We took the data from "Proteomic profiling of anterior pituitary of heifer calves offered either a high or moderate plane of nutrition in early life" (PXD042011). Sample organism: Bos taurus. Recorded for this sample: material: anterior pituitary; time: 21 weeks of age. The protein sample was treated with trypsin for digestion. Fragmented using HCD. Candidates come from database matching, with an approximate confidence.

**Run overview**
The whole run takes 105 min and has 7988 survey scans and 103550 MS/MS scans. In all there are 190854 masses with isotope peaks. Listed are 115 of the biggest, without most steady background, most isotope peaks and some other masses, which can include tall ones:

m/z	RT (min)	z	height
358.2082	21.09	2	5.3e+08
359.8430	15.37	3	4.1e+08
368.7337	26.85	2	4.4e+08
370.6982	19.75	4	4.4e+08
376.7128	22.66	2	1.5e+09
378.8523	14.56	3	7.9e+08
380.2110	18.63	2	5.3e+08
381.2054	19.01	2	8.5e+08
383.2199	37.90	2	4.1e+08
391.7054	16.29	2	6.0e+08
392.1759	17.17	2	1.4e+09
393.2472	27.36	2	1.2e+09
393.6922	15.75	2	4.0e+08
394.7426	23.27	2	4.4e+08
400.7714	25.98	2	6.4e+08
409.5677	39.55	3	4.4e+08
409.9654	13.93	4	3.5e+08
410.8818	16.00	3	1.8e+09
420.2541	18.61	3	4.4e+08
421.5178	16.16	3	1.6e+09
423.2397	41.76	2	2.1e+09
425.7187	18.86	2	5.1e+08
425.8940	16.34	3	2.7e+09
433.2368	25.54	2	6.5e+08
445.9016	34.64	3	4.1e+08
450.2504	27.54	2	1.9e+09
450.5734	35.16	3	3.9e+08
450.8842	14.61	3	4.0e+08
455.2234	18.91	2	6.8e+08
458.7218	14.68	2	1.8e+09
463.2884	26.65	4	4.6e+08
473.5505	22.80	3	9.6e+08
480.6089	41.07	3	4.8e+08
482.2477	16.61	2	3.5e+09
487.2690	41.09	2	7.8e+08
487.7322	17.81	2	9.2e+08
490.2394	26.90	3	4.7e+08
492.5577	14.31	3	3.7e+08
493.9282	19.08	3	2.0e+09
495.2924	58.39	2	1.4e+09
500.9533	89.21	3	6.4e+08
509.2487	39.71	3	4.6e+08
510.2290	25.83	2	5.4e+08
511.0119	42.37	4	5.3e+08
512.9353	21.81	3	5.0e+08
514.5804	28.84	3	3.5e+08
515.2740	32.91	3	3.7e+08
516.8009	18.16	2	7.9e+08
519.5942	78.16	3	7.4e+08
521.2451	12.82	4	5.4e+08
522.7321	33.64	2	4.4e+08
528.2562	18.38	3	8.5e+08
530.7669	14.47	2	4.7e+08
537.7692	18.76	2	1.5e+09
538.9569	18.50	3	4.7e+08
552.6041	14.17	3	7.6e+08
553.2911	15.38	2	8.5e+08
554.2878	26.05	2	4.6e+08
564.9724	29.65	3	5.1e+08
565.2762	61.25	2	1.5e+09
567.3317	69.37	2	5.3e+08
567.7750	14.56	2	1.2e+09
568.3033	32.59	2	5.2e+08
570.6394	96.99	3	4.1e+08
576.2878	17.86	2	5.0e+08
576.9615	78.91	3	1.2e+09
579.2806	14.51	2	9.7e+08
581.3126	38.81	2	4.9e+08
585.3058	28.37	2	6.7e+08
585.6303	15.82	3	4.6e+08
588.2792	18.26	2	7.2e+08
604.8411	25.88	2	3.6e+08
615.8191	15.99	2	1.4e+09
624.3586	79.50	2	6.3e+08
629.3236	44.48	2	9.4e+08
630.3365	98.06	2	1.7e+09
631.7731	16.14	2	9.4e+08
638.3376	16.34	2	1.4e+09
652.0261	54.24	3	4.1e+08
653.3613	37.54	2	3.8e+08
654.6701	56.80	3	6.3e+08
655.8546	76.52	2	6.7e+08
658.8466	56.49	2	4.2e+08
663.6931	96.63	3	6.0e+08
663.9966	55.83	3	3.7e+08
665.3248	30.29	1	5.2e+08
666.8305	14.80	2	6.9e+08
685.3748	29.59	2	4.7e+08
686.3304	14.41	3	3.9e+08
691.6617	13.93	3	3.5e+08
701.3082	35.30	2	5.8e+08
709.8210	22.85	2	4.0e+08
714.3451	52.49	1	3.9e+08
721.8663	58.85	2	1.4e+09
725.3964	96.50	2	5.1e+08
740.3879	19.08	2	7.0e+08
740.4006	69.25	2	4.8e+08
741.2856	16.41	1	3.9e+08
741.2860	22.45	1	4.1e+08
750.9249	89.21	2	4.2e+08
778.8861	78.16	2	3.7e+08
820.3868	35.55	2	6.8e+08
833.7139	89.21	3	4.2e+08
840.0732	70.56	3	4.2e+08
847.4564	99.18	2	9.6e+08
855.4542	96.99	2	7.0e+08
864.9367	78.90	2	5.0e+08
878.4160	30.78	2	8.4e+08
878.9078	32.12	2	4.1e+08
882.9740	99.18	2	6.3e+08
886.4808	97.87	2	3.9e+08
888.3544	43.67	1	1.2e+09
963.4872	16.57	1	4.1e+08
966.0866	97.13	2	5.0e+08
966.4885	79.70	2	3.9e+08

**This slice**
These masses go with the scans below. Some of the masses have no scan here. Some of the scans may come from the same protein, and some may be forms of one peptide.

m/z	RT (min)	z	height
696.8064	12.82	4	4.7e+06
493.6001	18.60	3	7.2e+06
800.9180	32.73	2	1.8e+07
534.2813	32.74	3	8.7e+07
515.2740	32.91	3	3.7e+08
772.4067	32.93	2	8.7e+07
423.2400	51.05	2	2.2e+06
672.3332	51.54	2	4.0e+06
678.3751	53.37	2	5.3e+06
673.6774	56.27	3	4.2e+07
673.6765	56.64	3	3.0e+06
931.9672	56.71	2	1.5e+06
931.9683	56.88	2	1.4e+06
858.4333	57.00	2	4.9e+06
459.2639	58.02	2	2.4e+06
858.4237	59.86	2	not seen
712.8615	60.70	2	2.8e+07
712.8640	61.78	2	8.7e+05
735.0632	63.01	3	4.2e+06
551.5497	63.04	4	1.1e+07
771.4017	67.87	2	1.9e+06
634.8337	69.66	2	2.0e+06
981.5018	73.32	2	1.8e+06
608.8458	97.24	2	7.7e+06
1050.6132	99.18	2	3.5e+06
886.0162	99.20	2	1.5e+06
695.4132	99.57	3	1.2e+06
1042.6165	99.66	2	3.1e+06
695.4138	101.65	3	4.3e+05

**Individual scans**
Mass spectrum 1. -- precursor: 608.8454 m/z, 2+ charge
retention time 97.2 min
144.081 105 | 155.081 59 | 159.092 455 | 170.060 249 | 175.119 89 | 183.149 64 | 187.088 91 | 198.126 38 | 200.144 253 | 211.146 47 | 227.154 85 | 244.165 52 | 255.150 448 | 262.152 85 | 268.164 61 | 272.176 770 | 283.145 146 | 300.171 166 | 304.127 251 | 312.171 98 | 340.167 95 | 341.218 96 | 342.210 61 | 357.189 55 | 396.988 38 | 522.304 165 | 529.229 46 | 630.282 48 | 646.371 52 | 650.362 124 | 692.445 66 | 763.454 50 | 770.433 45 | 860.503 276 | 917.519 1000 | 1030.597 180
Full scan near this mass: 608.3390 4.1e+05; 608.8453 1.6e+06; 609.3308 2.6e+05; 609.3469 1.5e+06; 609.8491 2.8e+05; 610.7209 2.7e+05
Leading candidate: WLGPLQFLSR [0.99]
Protein: Somatotropin (GH1, P01246)
Fragment ions: y8 917.519, a2 272.176, imm. W 159.092, y7 860.503, y9 1030.597, b2 300.171, y4 522.304, y5 650.362, y1 175.119, y2 262.152, PL-CO internal 183.149, LGP internal 268.164, GP internal 155.081, b3 357.189, y6 763.454, PL internal 211.146

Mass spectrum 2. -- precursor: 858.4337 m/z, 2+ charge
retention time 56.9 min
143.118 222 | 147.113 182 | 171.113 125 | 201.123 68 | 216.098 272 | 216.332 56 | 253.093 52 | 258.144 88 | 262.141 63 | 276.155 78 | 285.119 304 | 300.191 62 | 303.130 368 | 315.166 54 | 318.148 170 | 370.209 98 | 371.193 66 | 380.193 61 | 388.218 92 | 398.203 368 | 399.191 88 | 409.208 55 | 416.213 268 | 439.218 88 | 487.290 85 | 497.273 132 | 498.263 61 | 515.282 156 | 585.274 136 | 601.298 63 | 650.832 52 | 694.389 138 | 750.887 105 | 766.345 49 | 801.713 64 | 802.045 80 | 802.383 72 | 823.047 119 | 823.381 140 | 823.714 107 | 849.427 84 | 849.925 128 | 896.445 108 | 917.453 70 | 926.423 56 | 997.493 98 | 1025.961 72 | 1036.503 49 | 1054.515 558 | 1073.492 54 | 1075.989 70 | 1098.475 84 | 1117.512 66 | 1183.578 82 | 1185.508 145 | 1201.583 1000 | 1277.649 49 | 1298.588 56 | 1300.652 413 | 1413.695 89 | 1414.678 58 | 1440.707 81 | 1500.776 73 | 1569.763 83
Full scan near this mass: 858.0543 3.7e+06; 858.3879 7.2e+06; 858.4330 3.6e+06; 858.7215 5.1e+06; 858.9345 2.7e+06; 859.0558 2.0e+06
Leading candidate: TNSLVFGTSDRVYEK [0.99]
Protein: Somatotropin (GH1, P01246)
Fragment ions: y10 1201.583, y9 1054.515, y11 1300.652, b4-H2O 398.203, b3 303.130, b3-H2O 285.119, b2 216.098, b4 416.213, y1 147.113, b5 515.282, y5 694.389, b5-H2O 497.273, parent-NH3++ 849.925, y7 896.445, y13++ 750.887, y8 997.493, a4 388.218, y3 439.218, y2-H2O 258.144, b4-NH3 399.191, a5 487.290, parent-H2O++ 849.427, b14 1569.763, y10-H2O 1183.578, b13 1440.707, y2 276.155, y13 1500.776, SL internal 201.123, y10++ 601.298, SLV internal 300.191, NSL internal 315.166, y11++ 650.832, b12 1277.649, y9-H2O 1036.503

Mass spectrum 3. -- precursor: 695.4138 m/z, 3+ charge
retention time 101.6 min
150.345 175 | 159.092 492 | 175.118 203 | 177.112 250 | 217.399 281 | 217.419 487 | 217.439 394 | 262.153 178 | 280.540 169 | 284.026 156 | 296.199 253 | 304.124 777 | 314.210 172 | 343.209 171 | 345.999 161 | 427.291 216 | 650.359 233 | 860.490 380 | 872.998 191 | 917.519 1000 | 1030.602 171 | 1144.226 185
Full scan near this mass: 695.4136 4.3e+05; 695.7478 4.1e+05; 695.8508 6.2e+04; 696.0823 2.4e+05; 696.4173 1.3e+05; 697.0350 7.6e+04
Compared with scan 1, this peptide measures about 867.54 Da heavier. Recurring here: scan 1's y1, y2, y5, y7, y8 and y9.
Leading candidate: ISLLLIQSWLGPLQFLSR [0.90]
Protein: Somatotropin (GH1, P01246)
Fragment ions: y8 917.519, imm. W 159.092, y7 860.490, b3-H2O 296.199, y5 650.359, b4 427.291, y1 175.118, y2 262.153, b3 314.210, y9 1030.602

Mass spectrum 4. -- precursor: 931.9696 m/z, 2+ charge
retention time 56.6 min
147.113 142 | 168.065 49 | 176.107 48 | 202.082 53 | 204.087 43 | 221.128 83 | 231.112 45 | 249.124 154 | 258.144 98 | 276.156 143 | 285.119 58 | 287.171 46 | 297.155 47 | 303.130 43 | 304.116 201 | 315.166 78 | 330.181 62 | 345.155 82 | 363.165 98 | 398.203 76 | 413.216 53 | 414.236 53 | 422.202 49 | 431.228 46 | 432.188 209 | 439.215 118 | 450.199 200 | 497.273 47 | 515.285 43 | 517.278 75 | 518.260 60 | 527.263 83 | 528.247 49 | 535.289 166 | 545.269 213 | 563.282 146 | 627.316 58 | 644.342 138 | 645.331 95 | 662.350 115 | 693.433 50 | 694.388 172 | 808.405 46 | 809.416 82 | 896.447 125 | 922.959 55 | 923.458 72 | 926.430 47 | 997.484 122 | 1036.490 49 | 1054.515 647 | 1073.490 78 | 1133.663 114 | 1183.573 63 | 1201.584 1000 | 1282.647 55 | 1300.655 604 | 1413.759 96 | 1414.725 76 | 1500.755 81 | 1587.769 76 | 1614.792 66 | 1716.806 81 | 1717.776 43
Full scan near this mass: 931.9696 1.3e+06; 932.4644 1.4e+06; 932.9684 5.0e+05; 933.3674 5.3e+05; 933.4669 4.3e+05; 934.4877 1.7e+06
Compared with scan 2, the neutral mass is about 147.07 Da heavier. Shared peaks include that scan's y2, y3, y5, y7, y8, y10, y11 and y13. Shifted by that mass: scan 2's b2 to 363.165 (b3 here), b3 to 450.199 (b4 here), b4 to 563.282 (b5 here), b5 to 662.350 (b6 here), b13 to 1587.769 (b14 here).
Leading candidate: FTNSLVFGTSDRVYEK [0.99]
Protein: Somatotropin (GH1, P01246)
Fragment ions: y10 1201.584, b10 1054.515, y11 1300.655, b5-H2O 545.269, b4-H2O 432.188, TSD internal 304.116, b4 450.199, y5 694.388, a5 535.289, b2 249.124, b5 563.282, y2 276.156, y1 147.113, b6-H2O 644.342, y7 896.447, y8 997.484, y3 439.215, b6 662.350, b3 363.165, y2-H2O 258.144, y12 1413.759, b6-NH3 645.331, a2 221.128, b7 809.416, b3-H2O 345.155, b15 1716.806, y13 1500.755, NSL internal 315.166, b14 1587.769, parent-NH3++ 923.458, y14 1614.792, y10-H2O 1183.573, TNS-H2O internal 285.119, parent-H2O++ 922.959, y11-H2O 1282.647, NS internal 202.082, NSLV internal 414.236, b10-H2O 1036.490, a4 422.202, NSL-H2O internal 297.155, b2-H2O 231.112, TNS internal 303.130

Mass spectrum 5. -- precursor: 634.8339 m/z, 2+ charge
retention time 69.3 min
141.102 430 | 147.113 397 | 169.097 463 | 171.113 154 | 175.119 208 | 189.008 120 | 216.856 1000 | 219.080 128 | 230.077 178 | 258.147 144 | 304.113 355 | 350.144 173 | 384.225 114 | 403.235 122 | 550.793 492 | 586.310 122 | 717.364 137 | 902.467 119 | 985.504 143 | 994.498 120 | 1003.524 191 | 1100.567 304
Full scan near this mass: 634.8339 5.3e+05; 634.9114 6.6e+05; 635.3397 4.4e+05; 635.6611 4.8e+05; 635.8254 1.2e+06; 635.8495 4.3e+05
Leading candidate: PAPTGKNEAQQK [0.99]
Protein: Somatotropin (GH1, P01246)
Fragment ions: y10++ 550.793, b2 169.097, a2 141.102, y1 147.113, y10 1100.567, y9 1003.524, y2-NH3 258.147, y9-H2O 985.504, y6 717.364, y3 403.235, y11++ 586.310, b10 994.498, y8 902.467, PTGK internal 384.225

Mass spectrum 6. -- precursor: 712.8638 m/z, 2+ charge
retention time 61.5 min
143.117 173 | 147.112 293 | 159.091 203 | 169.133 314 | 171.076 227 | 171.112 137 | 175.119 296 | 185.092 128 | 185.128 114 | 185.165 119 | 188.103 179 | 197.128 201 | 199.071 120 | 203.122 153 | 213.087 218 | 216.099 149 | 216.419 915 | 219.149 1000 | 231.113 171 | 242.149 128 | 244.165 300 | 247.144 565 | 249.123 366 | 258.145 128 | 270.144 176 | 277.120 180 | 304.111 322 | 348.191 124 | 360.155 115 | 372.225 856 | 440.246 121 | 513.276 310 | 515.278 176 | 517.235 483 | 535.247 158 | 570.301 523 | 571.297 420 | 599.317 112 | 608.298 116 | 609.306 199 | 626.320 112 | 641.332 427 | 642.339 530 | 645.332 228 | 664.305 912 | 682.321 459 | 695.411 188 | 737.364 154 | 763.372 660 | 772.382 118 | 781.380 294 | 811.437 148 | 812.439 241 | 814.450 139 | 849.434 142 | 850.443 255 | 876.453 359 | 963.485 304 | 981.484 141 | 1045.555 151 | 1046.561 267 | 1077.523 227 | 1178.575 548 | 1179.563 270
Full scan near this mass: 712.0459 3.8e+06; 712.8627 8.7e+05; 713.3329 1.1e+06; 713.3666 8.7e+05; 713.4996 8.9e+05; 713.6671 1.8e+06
Leading candidate: no confident match

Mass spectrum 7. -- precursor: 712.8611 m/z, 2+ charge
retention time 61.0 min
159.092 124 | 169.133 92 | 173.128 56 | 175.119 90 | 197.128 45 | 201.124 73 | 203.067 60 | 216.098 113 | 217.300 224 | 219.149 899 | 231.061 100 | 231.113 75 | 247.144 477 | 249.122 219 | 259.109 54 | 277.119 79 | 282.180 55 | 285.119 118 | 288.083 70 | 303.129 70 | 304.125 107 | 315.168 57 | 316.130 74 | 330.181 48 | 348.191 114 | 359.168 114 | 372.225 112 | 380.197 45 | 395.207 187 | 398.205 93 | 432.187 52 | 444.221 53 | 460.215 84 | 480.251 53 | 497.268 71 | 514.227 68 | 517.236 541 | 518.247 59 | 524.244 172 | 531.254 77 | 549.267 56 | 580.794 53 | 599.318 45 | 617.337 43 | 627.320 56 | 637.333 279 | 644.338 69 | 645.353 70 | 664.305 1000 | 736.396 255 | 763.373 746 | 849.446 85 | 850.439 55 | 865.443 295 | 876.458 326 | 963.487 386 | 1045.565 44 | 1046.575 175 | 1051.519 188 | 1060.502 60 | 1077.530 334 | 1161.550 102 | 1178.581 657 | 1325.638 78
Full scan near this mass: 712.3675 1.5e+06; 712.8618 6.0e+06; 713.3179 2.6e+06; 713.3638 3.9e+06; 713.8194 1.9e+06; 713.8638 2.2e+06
Leading candidate: VFTNSLVFGTSD(-h2o)R [0.40] or VFTNSLVFGTS(-h2o)DR [0.40] or VFTNSLVFGT(-h2o)SDR [0.05]
Protein: Somatotropin (GH1, P01246)
Fragment ions (first sequence): y6 664.305, a2 219.149, y7 763.373, y11 1178.581, y5 517.236, b2 247.144, y9 963.487, y10 1077.530, y8 876.458, FT internal 249.122, TNS-H2O internal 285.119, b3 348.191, y3 359.168, TN internal 216.098, y11-NH3 1161.550, y1 175.119, y4 460.215, y12 1325.638, b5-H2O 531.254, FT-H2O internal 231.113, SL internal 201.124, TNS internal 303.129, b6-H2O 644.338, y10-NH3 1060.502, NSL internal 315.168, b5 549.267, SL-CO internal 173.128, y11-H2O++ 580.794, b4-H2O 444.221, b3-H2O 330.181

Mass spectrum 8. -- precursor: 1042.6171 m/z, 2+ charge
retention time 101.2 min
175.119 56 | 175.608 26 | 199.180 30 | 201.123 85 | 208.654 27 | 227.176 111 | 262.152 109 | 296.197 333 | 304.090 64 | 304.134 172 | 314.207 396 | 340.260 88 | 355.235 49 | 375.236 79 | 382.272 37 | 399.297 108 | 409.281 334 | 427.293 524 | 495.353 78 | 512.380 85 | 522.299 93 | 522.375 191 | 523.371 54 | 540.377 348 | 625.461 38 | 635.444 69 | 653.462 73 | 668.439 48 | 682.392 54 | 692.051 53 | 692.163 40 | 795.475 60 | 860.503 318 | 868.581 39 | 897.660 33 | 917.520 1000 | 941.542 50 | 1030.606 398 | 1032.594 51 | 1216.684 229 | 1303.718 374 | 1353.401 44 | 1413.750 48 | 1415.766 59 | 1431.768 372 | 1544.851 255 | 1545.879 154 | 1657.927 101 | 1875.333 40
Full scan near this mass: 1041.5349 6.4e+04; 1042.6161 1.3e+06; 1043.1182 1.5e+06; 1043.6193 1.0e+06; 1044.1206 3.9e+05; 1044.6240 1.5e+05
Same neutral mass as scan 3, at another charge and at about the same time. The peaks in common include scan 3's b3, b4, y1, y2, y7, y8 and y9.
Leading candidate: ISLLLIQSWLGPLQFLSR [0.99]
Protein: Somatotropin (GH1, P01246)
Fragment ions: y8 917.520, b4 427.293, y9 1030.606, b3 314.207, y11 1303.718, y12 1431.768, b5 540.377, b4-H2O 409.281, b3-H2O 296.197, y7 860.503, y13 1544.851, y10 1216.684, LL internal 227.176, y2 262.152, a4 399.297, y14 1657.927, y4 522.299, LLL internal 340.260, b2 201.123, a5 512.380, y3 375.236, b6 653.462, b6-H2O 635.444, y1 175.119, LIQ internal 355.235, y12-H2O 1413.750, a6 625.461, LL-CO internal 199.180

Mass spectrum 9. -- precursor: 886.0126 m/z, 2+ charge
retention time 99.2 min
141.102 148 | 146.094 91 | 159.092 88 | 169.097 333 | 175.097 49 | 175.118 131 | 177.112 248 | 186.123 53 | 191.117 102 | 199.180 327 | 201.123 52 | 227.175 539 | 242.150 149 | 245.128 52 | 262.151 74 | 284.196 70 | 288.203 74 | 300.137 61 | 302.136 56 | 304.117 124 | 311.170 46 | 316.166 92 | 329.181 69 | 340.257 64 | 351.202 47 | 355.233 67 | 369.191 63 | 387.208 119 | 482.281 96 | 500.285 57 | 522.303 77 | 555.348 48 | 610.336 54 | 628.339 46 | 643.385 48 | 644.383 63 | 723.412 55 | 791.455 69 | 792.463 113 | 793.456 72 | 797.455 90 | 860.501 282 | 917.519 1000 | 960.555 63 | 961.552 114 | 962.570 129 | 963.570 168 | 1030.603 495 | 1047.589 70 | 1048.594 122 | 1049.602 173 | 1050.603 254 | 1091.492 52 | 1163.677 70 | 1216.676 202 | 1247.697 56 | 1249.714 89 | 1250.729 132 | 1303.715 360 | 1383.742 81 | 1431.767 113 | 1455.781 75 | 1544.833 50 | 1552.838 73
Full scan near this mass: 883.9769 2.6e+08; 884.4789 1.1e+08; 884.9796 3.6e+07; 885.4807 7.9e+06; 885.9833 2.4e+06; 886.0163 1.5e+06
Relative to scan 3, the neutral mass is about 313.21 Da lighter. Shared peaks include scan 3's y1, y2, y7, y8 and y9.
Leading candidate: LLIQSWLGPLQFLSR [0.99]
Protein: Somatotropin (GH1, P01246)
Fragment ions: y8 917.519, b2 227.175, y9 1030.603, y11 1303.715, a2 199.180, y7 860.501, y10 1216.676, IQ internal 242.150, y1 175.118, y12 1431.767, b11 1249.714, imm. W 159.092, y4 522.303, y2 262.151, IQS internal 329.181, LIQ internal 355.233, b3 340.257, b6-H2O 723.412, LS internal 201.123, b5 555.348, IQS-H2O internal 311.170

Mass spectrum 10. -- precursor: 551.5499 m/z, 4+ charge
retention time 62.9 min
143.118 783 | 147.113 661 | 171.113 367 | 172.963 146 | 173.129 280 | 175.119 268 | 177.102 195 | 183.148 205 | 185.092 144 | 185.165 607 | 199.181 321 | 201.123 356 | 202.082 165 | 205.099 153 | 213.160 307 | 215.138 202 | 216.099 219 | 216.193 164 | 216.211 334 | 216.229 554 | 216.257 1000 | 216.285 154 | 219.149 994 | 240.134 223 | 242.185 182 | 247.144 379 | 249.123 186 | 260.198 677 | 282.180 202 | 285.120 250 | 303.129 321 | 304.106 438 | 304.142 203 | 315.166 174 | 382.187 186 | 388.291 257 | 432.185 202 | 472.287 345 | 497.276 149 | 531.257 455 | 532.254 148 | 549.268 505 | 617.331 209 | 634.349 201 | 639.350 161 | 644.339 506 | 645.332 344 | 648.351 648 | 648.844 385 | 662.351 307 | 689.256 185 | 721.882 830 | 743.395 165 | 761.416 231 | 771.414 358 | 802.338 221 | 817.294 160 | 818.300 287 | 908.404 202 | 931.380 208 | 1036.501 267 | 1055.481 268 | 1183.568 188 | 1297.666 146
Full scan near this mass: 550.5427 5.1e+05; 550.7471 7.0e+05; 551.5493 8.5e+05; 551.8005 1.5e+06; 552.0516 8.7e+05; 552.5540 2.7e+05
Leading candidate: VFTNSLVFGTSDRVYEKLK [0.90]
Protein: Somatotropin (GH1, P01246)
Fragment ions: a2 219.149, y12++ 721.882, y2 260.198, y1 147.113, y11++ 648.351, b6-H2O 644.339, b5 549.268, b5-H2O 531.257, b2 247.144, y13++ 771.414, b6-NH3 645.332, TNS internal 303.129, b6 662.351, y3 388.291, TNS-H2O internal 285.120, b7 761.416, y2-H2O 242.185, NSL internal 315.166, b7-H2O 743.395, y11-H2O++ 639.350

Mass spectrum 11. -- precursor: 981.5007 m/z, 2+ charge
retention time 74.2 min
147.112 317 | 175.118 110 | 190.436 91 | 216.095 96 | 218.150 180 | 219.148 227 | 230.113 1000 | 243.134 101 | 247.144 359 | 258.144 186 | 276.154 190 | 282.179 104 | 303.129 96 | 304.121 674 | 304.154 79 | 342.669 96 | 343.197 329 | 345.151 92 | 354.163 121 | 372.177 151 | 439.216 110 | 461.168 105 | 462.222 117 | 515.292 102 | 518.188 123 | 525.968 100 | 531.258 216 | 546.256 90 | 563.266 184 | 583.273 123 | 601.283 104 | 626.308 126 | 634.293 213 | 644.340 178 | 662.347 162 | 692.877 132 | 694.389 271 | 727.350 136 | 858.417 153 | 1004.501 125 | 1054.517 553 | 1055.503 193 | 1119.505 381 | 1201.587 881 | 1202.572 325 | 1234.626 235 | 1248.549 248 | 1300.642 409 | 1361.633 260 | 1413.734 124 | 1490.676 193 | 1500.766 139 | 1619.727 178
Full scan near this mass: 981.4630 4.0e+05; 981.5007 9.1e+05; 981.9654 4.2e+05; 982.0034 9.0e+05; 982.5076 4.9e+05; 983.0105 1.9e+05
Against scan 4, this peptide measures about 99.06 Da heavier. Shared peaks include that scan's y1, y2, y3, y5, y10, y11, y12 and y13. Shifted by that mass: scan 4's b5 to 662.347 (b6 here).
Leading candidate: VFTNSLVFGTSDRVYEK [0.99]
Protein: Somatotropin (GH1, P01246)
Fragment ions: y10 1201.587, y9 1054.517, y11 1300.642, b2 247.144, y1 147.112, y5 694.389, a2 219.148, b5-H2O 531.258, y2 276.154, y2-H2O 258.144, b6-H2O 644.340, b6 662.347, y15++ 858.417, y13 1500.766, y12 1413.734, y3 439.216, TNS internal 303.129
Further peaks fit a co-eluting peptide: TQLEELEDELQATEDAK (2+, m/z 981.46): y2 218.150, b2 230.113, b3 343.197, y4 462.222, y5 563.266, b5 601.283, y11 1248.549, y12 1361.633, y13 1490.676, y14 1619.727

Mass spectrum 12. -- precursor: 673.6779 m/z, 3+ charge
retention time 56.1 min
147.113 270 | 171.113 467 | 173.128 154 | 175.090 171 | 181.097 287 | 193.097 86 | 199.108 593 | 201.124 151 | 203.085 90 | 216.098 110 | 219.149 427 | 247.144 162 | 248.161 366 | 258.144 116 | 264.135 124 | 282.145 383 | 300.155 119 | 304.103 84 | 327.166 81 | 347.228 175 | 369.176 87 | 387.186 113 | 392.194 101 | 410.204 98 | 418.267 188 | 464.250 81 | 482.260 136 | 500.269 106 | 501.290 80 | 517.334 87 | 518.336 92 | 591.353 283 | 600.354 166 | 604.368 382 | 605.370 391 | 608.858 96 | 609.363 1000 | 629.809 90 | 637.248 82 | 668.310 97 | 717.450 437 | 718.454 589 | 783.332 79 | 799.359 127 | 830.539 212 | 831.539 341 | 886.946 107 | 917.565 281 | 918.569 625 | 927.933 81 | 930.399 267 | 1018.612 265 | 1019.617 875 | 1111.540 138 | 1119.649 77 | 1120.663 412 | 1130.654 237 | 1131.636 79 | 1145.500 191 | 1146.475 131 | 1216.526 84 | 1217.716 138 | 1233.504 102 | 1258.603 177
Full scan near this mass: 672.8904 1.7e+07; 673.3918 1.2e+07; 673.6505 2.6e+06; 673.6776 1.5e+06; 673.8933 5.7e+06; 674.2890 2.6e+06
Leading candidate: VFTNSLVFGTSD(cam)RVYEK [0.30]
Protein: Somatotropin (GH1, P01246), if the peptide is right
Fragment ions: a2 219.149, y1 147.113, y10 1258.603, b2 247.144, y9 1111.540, y2-H2O 258.144, y15++ 886.946, y10++ 629.809

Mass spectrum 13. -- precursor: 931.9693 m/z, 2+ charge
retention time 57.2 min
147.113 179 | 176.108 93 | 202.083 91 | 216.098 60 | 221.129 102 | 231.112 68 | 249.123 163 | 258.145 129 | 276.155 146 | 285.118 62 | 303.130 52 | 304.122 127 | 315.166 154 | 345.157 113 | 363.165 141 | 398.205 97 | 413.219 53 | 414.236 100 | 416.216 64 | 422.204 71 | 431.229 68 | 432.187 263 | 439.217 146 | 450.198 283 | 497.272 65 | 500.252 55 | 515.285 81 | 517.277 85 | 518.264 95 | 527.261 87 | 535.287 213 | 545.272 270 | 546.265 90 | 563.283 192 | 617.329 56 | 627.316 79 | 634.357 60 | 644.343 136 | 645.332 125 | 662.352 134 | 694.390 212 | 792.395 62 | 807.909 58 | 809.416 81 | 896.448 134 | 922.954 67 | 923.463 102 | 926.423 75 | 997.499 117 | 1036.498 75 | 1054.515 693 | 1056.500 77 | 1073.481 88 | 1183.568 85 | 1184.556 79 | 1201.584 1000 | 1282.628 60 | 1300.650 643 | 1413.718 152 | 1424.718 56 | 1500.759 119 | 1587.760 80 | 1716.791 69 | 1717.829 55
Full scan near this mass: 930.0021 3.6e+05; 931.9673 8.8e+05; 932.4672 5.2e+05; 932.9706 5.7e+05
The same precursor as scan 4. The peaks in common include that scan's y2, y3, y5, y7, y8, y10, y11 and y13.
Leading candidate: FTNSLVFGTSDRVYEK [0.99]
Protein: Somatotropin (GH1, P01246)
Fragment ions: y10 1201.584, b10 1054.515, y11 1300.650, b4 450.198, b5-H2O 545.272, b4-H2O 432.187, a5 535.287, y5 694.390, b5 563.283, y1 147.113, b2 249.123, NSL internal 315.166, y12 1413.718, y2 276.155, y3 439.217, b3 363.165, b6-H2O 644.343, b6 662.352, y7 896.448, y2-H2O 258.145, b6-NH3 645.332, y13 1500.759, y8 997.499, b3-H2O 345.157, parent-NH3++ 923.463, a2 221.129, NSLV internal 414.236, NS internal 202.083, y10-H2O 1183.568, b7 809.416, b14 1587.760, y10-NH3 1184.556, b10-H2O 1036.498, a4 422.204, b2-H2O 231.112, parent-H2O++ 922.954, TNSL internal 416.216, TNS-H2O internal 285.118, b7-NH3 792.395, TN internal 216.098, y11-H2O 1282.628, a6 634.357, y14++ 807.909, b13 1424.718, TNS internal 303.130

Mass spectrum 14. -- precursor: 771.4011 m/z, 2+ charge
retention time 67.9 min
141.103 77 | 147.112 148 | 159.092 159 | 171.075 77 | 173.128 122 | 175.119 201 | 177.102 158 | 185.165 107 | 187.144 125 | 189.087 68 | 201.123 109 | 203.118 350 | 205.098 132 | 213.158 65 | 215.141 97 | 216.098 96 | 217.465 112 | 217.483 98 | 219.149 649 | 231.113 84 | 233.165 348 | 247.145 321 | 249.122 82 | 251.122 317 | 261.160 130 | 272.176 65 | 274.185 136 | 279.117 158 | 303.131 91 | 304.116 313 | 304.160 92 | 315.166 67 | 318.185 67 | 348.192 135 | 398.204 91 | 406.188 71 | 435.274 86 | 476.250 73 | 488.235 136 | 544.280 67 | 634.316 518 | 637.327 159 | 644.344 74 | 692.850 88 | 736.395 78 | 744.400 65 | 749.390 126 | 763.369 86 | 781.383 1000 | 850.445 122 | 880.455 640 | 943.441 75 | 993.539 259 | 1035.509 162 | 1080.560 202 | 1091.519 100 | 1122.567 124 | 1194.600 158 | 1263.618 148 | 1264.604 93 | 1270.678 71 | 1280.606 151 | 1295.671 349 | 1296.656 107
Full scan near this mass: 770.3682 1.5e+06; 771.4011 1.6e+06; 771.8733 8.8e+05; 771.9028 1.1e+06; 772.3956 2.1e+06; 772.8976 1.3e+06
Relative to scan 11, this peptide measures about 420.20 Da lighter. Shared peaks include scan 11's b2. Moved by the same mass: scan 11's y5 to 274.185 (y2 here), y9 to 634.316 (y6 here), y10 to 781.383 (y7 here), y11 to 880.455 (y8 here), y12 to 993.539 (y9 here).
Leading candidate: VFTNSLVFGTSDRV [0.99]
Protein: Somatotropin (GH1, P01246)
Fragment ions: y7 781.383, a2 219.149, y8 880.455, y6 634.316, y12 1295.671, b2 247.145, TSD internal 304.116, y9 993.539, y10 1080.560, y11 1194.600, FG-CO internal 177.102, y2 274.185, b3 348.192, FG internal 205.098, SL-CO internal 173.128, SL internal 201.123, TN internal 216.098, TNS internal 303.131, y7-H2O 763.369, FT-H2O internal 231.113, FT internal 249.122, TS-H2O internal 171.075, b6-H2O 644.344, y4 476.250, TS internal 189.087, NSL internal 315.166, b7-NH3 744.400

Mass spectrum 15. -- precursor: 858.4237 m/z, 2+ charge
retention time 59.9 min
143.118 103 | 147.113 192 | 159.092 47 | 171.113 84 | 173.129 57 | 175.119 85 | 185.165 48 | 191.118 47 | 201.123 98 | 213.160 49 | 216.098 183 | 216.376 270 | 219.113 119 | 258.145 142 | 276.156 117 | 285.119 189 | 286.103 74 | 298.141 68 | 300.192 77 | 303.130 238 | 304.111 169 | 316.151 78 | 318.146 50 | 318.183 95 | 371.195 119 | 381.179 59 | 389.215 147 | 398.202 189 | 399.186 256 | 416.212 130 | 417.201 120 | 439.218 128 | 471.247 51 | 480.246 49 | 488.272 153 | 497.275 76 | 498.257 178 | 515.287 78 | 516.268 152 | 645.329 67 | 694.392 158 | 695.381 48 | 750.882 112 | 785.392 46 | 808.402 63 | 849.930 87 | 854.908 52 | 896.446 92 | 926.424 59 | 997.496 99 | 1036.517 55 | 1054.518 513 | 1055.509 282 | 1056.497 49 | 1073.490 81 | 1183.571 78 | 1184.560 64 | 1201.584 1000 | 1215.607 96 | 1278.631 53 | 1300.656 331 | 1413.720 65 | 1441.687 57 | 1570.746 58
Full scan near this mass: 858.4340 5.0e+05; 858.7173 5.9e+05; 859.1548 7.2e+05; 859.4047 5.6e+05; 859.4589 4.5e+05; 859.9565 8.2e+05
Same precursor as scan 2, but 3 min later. The peaks in common include that scan's y3, y5, y7, y8, y9, y10, y11 and y13++.
Leading candidate: TNSLVFGTSDRVYEK [0.90]
Protein: Somatotropin (GH1, P01246)
Fragment ions: y10 1201.584, y9 1054.518, y11 1300.656, b4-NH3 399.186, b3 303.130, y1 147.113, b4-H2O 398.202, b3-H2O 285.119, b2 216.098, b5-NH3 498.257, y5 694.392, y2-H2O 258.145, b4 416.212, y3 439.218, y2 276.156, y13++ 750.882, y8 997.496, SL internal 201.123, y7 896.446, parent-NH3++ 849.930, b5 515.287, y10-H2O 1183.571, SLV internal 300.192, b5-H2O 497.275, b3-NH3 286.103, b6-NH3 645.329, y12 1413.720, y10-NH3 1184.560, SL-CO internal 173.129, y9-H2O 1036.517, LV internal 213.160, LV-CO internal 185.165

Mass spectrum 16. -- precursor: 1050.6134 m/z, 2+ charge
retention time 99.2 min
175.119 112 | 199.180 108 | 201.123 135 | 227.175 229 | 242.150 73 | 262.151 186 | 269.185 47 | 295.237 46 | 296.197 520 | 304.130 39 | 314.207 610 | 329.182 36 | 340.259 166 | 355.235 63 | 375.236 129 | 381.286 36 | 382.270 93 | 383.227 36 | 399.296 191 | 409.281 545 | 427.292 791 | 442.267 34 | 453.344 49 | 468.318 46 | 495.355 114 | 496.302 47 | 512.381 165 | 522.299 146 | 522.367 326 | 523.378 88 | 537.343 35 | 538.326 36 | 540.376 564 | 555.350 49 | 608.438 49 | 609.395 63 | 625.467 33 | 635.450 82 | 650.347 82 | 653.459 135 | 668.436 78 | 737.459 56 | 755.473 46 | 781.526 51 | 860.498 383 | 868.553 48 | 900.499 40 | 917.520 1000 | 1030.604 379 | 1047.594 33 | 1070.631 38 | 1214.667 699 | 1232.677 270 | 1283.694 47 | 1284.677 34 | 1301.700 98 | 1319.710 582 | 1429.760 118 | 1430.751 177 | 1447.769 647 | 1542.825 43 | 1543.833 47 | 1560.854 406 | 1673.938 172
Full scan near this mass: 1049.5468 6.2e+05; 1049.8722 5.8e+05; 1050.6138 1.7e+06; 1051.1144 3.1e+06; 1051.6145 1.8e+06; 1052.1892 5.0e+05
Relative to scan 8, the neutral mass is about 15.99 Da heavier. Recurring here: scan 8's b6, y1, y2, y3, y4, y7, y8 and y9. Moved by the same mass: scan 8's y10 to 1232.677, y11 to 1319.710, y12 to 1447.769, y13 to 1560.854, y14 to 1673.938.
Leading candidate: ISLLLIQSW(ox)LGPLQFLSR [0.90]
Protein: Somatotropin (GH1, P01246)
Fragment ions: y8 917.520, b4 427.292, y10-H2O 1214.667, y12 1447.769, b3 314.207, y11 1319.710, b5 540.376, b4-H2O 409.281, b3-H2O 296.197, y13 1560.854, y7 860.498, y9 1030.604, b5-H2O 522.367, y10 1232.677, LL internal 227.175, a4 399.296, y2 262.151, y12-NH3 1430.751, y14 1673.938, LLL internal 340.259, a5 512.381, y4 522.299, b6 653.459, b2 201.123, y3 375.236, y12-H2O 1429.760, y1 175.119, LL-CO internal 199.180, y11-H2O 1301.700, b6-H2O 635.450, IQ internal 242.150, LIQ internal 355.235, b7 781.526, LLLI internal 453.344, b8 868.553, y13-NH3 1543.833, LLIQ internal 468.318, y8-NH3 900.499, b9 1070.631, IQS internal 329.182, LIQS internal 442.267, a6 625.467

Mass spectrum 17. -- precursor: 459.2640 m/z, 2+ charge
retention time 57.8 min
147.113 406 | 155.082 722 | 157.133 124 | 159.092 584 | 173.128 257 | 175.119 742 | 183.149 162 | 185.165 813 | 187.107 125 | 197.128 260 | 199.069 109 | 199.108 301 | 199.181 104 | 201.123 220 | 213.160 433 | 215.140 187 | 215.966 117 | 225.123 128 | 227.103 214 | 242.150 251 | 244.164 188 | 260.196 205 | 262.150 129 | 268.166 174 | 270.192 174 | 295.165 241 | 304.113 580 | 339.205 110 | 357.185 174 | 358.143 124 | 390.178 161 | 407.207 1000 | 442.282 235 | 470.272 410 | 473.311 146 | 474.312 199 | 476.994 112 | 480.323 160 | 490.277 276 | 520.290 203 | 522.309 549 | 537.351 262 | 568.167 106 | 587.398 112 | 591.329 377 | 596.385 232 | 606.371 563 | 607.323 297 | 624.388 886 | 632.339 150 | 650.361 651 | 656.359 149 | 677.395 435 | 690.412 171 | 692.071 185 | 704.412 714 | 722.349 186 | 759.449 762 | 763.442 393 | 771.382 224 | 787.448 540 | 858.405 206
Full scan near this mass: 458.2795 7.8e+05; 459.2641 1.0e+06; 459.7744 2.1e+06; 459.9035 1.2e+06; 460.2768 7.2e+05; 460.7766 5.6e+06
Compared with scan 1, the neutral mass is about 299.16 Da lighter. Shared peaks include scan 1's y1, y2, y4, y5 and y6.
Leading candidate: GPLQFLSR [0.98]
Protein: Somatotropin (GH1, P01246)
Fragment ions: y1 175.119, b2 155.082, y5 650.361, y4 522.309, y6 763.442, b3 268.166, y2 262.150

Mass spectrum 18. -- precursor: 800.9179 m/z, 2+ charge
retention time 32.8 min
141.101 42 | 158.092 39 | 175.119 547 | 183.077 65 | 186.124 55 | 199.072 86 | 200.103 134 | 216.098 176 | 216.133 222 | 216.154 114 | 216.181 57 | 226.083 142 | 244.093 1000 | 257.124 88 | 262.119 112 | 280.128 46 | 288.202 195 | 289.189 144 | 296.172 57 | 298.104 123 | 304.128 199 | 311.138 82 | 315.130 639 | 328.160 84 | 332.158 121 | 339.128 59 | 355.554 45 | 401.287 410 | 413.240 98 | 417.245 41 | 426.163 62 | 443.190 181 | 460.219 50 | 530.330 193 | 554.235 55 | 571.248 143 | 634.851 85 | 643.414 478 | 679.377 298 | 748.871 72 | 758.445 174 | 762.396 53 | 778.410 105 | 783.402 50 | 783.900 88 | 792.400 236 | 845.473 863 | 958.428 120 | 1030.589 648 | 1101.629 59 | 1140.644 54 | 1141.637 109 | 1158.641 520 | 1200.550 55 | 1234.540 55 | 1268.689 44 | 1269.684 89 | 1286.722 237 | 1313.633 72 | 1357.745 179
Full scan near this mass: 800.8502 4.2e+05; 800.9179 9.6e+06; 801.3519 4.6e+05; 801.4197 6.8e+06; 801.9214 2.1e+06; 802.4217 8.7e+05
Leading candidate: NEAQQK(cam)SDLELLR [0.90]
Protein: Somatotropin (GH1, P01246)
Fragment ions: b2 244.093, y7 845.473, y8 1030.589, b3 315.130, y1 175.119, y9 1158.641, y5 643.414, y3 401.287, y11++ 679.377, parent-NH3++ 792.400, y2 288.202, y4 530.330, b4 443.190, y11 1357.745, a2 216.098, y6 758.445, b5 571.248, b2-H2O 226.083, AQ internal 200.103, b3-NH3 298.104, b8 958.428, y10-NH3 1269.684, QQ internal 257.124, y10-H2O++ 634.851, AQQ internal 328.160, b11 1313.633, b4-NH3 426.163, b10 1200.550, y9-H2O 1140.644, y10-H2O 1268.689, y1-NH3 158.092

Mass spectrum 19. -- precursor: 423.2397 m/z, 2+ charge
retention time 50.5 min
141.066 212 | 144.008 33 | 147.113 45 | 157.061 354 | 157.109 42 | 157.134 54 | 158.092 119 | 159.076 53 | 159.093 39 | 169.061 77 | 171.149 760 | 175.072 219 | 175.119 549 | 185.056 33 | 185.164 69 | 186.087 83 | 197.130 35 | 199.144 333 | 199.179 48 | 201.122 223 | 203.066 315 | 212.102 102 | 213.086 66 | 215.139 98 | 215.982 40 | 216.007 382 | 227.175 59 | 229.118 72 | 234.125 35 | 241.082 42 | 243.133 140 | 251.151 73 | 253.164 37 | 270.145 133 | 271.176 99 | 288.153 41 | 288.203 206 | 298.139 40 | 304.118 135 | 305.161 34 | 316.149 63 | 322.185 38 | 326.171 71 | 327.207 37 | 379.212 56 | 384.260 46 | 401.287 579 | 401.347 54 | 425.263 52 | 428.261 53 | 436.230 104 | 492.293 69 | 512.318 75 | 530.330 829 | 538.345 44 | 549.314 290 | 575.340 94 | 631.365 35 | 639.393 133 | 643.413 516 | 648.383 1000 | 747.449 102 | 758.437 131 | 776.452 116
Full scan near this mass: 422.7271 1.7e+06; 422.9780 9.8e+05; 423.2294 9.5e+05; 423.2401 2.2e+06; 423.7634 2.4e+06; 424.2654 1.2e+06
Against scan 18, the neutral mass is about 755.36 Da lighter. The peaks in common include that scan's y1, y2, y3, y4, y5 and y6. Moved by the same mass: that scan's b8 to 203.066 (b2 here).
Leading candidate: SDLELLR [0.99]
Protein: Somatotropin (GH1, P01246)
Fragment ions: y4 530.330, y3 401.287, y1 175.119, y5 643.413, b2 203.066, a2 175.072, y2 288.203, y6 758.437, y1-NH3 158.092, y2-NH3 271.176, y4-H2O 512.318, b3 316.149, y3-NH3 384.260, y1-H2O 157.109, a3 288.153, b3-H2O 298.139, b2-H2O 185.056
Further peaks fit a co-eluting peptide: ANADDLQALHTLHLR (4+, m/z 422.73): b2 186.087, y3 425.263, y4 538.345, y5 639.393, y6 776.452

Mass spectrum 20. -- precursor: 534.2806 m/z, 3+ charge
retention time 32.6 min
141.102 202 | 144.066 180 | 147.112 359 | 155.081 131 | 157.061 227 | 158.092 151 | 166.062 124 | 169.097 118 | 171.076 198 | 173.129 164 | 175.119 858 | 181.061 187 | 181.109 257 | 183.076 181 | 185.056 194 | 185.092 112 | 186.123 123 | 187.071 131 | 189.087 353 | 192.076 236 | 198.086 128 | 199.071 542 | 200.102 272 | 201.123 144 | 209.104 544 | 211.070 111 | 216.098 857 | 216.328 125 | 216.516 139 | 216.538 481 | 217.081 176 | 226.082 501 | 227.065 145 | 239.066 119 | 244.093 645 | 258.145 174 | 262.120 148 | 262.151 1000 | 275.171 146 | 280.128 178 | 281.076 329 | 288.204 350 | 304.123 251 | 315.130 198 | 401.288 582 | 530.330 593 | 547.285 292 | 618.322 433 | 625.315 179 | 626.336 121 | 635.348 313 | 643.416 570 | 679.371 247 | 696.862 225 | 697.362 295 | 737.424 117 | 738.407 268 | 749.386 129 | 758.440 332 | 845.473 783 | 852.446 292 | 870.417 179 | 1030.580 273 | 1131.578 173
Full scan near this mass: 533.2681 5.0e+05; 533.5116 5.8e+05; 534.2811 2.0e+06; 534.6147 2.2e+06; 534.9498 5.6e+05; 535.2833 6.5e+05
The same neutral mass as scan 18, in a different charge state and at about the same time. Shared peaks include that scan's y2, y3, y4, y5, y6, y7, y8 and y11++.
Leading candidate: NEAQQK(cam)SDLELLR [0.90]
Protein: Somatotropin (GH1, P01246)
Fragment ions: y1 175.119, a2 216.098, y7 845.473, b2 244.093, y4 530.330, y3 401.288, y5 643.416, b2-H2O 226.082, y2 288.204, y6 758.440, y10-NH3++ 635.348, y8 1030.580, y11++ 679.371, b3 315.130, y1-NH3 158.092, b2-NH3 227.065

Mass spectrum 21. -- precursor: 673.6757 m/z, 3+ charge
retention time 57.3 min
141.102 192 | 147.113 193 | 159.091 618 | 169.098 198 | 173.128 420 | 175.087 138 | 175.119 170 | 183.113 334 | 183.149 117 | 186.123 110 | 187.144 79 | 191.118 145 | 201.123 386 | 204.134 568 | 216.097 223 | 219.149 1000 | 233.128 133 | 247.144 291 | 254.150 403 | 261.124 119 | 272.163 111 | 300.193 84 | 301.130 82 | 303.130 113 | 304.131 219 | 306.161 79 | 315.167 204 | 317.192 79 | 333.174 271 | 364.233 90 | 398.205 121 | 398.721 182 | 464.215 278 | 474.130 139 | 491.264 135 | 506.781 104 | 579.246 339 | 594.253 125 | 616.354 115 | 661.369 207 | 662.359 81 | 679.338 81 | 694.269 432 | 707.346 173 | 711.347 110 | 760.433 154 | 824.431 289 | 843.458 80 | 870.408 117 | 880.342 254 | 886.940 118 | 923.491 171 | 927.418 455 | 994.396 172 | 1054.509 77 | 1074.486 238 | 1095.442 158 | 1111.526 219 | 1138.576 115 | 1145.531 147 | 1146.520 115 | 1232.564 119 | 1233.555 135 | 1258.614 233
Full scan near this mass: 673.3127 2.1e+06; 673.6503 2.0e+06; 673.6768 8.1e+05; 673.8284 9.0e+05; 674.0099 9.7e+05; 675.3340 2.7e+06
Leading candidate: VFTNSLVFGTSDRVYEK(cam) [0.35]
Protein: Somatotropin (GH1, P01246), if the peptide is right
Fragment ions: a2 219.149, y1 204.134, b2 247.144, y2 333.174, y10 1258.614, y9 1111.526, y2-H2O 315.167, y15++ 886.940, TNS internal 303.130, y1-H2O 186.123, b6 662.359, y11++ 679.338, y8 1054.509

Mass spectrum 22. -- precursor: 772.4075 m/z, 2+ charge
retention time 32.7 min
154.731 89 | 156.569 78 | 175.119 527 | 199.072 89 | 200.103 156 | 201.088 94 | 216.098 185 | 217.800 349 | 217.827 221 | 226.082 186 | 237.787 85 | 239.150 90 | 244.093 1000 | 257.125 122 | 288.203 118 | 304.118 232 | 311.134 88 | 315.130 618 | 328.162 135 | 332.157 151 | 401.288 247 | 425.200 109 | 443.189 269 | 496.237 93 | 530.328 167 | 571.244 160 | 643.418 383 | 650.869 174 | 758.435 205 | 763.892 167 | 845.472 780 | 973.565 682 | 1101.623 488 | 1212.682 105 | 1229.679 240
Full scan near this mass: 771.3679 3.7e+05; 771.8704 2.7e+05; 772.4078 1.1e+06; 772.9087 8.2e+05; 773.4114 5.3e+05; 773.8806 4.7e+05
Against scan 20, this peptide measures about 57.02 Da lighter. Shared peaks include scan 20's b3, y1, y2, y3, y4, y5, y6 and y7. Moved by the same mass, divided by the ion's charge: scan 20's y8 to 973.565, y11++ to 650.869.
Leading candidate: NEAQQKSDLELLR [0.99]
Protein: Somatotropin (GH1, P01246)
Fragment ions: b2 244.093, y7 845.472, y8 973.565, b3 315.130, y1 175.119, y9 1101.623, y5 643.418, b4 443.189, y3 401.288, y10 1229.679, y6 758.435, b2-H2O 226.082, a2 216.098, y11++ 650.869, y4 530.328, parent-NH3++ 763.892, b5 571.244, AQ internal 200.103, AQQ internal 328.162, QQ internal 257.125, y2 288.203, EA internal 201.088

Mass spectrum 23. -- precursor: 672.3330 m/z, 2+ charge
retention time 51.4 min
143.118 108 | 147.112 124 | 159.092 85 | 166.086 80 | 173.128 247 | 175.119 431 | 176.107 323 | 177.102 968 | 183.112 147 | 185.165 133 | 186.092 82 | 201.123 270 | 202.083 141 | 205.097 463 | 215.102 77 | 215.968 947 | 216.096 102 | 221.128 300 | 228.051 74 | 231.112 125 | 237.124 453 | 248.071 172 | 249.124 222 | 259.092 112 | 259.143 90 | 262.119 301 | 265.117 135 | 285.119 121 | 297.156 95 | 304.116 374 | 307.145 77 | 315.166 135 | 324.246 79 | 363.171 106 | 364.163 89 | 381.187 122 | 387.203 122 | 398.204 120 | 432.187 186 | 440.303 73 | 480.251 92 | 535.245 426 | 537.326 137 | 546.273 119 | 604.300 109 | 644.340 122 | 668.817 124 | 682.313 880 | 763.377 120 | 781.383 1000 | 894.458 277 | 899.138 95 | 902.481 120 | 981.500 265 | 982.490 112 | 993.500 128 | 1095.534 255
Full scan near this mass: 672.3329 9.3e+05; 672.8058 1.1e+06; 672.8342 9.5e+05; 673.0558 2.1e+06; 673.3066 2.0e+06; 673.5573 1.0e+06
Relative to scan 13, this peptide measures about 519.27 Da lighter. The peaks in common include that scan's b2 and b3. Shifted by that mass: that scan's y5 to 175.119 (y1 here), y10 to 682.313 (y6 here), y11 to 781.383 (y7 here), y12 to 894.458 (y8 here), y13 to 981.500 (y9 here).
Leading candidate: FTNSLVFGTSDR [0.99]
Protein: Somatotropin (GH1, P01246)
Fragment ions: y7 781.383, y6 682.313, y1 175.119, y5 535.245, TSD internal 304.116, a2 221.128, y8 894.458, y9 981.500, y10 1095.534, b2 249.124, b4-H2O 432.187, NSL internal 315.166, b2-H2O 231.112, b6-H2O 644.340, y7-H2O 763.377, b3 363.171, NSL-H2O internal 297.156

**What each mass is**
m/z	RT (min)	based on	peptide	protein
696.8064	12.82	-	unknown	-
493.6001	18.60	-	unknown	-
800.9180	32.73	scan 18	NEAQQK(cam)SDLELLR	GH1
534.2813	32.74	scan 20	NEAQQK(cam)SDLELLR	GH1
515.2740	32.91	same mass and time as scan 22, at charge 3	NEAQQKSDLELLR	GH1
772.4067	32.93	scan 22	NEAQQKSDLELLR	GH1
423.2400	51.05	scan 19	SDLELLR	GH1
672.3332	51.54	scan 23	FTNSLVFGTSDR	GH1
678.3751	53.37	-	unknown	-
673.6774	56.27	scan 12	VFTNSLVFGTSD(cam)RVYEK (only a guess)	GH1, if the peptide is right
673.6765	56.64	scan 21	VFTNSLVFGTSDRVYEK(cam) (only a guess)	GH1, if the peptide is right
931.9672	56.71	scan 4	FTNSLVFGTSDRVYEK	GH1
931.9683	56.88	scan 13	FTNSLVFGTSDRVYEK	GH1
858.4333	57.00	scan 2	TNSLVFGTSDRVYEK	GH1
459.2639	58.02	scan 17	GPLQFLSR	GH1
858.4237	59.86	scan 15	TNSLVFGTSDRVYEK	GH1
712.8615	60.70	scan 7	VFTNSLVFGTSD(-h2o)R (site uncertain)	GH1
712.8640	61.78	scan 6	unknown	-
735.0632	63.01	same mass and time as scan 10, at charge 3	VFTNSLVFGTSDRVYEKLK	GH1
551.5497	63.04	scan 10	VFTNSLVFGTSDRVYEKLK	GH1
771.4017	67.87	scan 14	VFTNSLVFGTSDRV	GH1
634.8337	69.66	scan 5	PAPTGKNEAQQK	GH1
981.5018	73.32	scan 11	VFTNSLVFGTSDRVYEK	GH1
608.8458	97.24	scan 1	WLGPLQFLSR	GH1
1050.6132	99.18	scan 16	ISLLLIQSW(ox)LGPLQFLSR	GH1
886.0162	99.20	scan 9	LLIQSWLGPLQFLSR	GH1
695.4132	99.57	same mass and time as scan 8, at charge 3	ISLLLIQSWLGPLQFLSR	GH1
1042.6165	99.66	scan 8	ISLLLIQSWLGPLQFLSR	GH1
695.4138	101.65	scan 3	ISLLLIQSWLGPLQFLSR	GH1

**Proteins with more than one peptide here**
- Scans 1, 2, 3, 4, 5, 7, 8, 9, 10, 11, 13, 14, 15, 16, 17, 18, 19, 20, 22 and 23: 14 peptides of Somatotropin (GH1, P01246). These scans cover residues 85-140 of its 217 residues. Scans 12 and 21 may belong here too.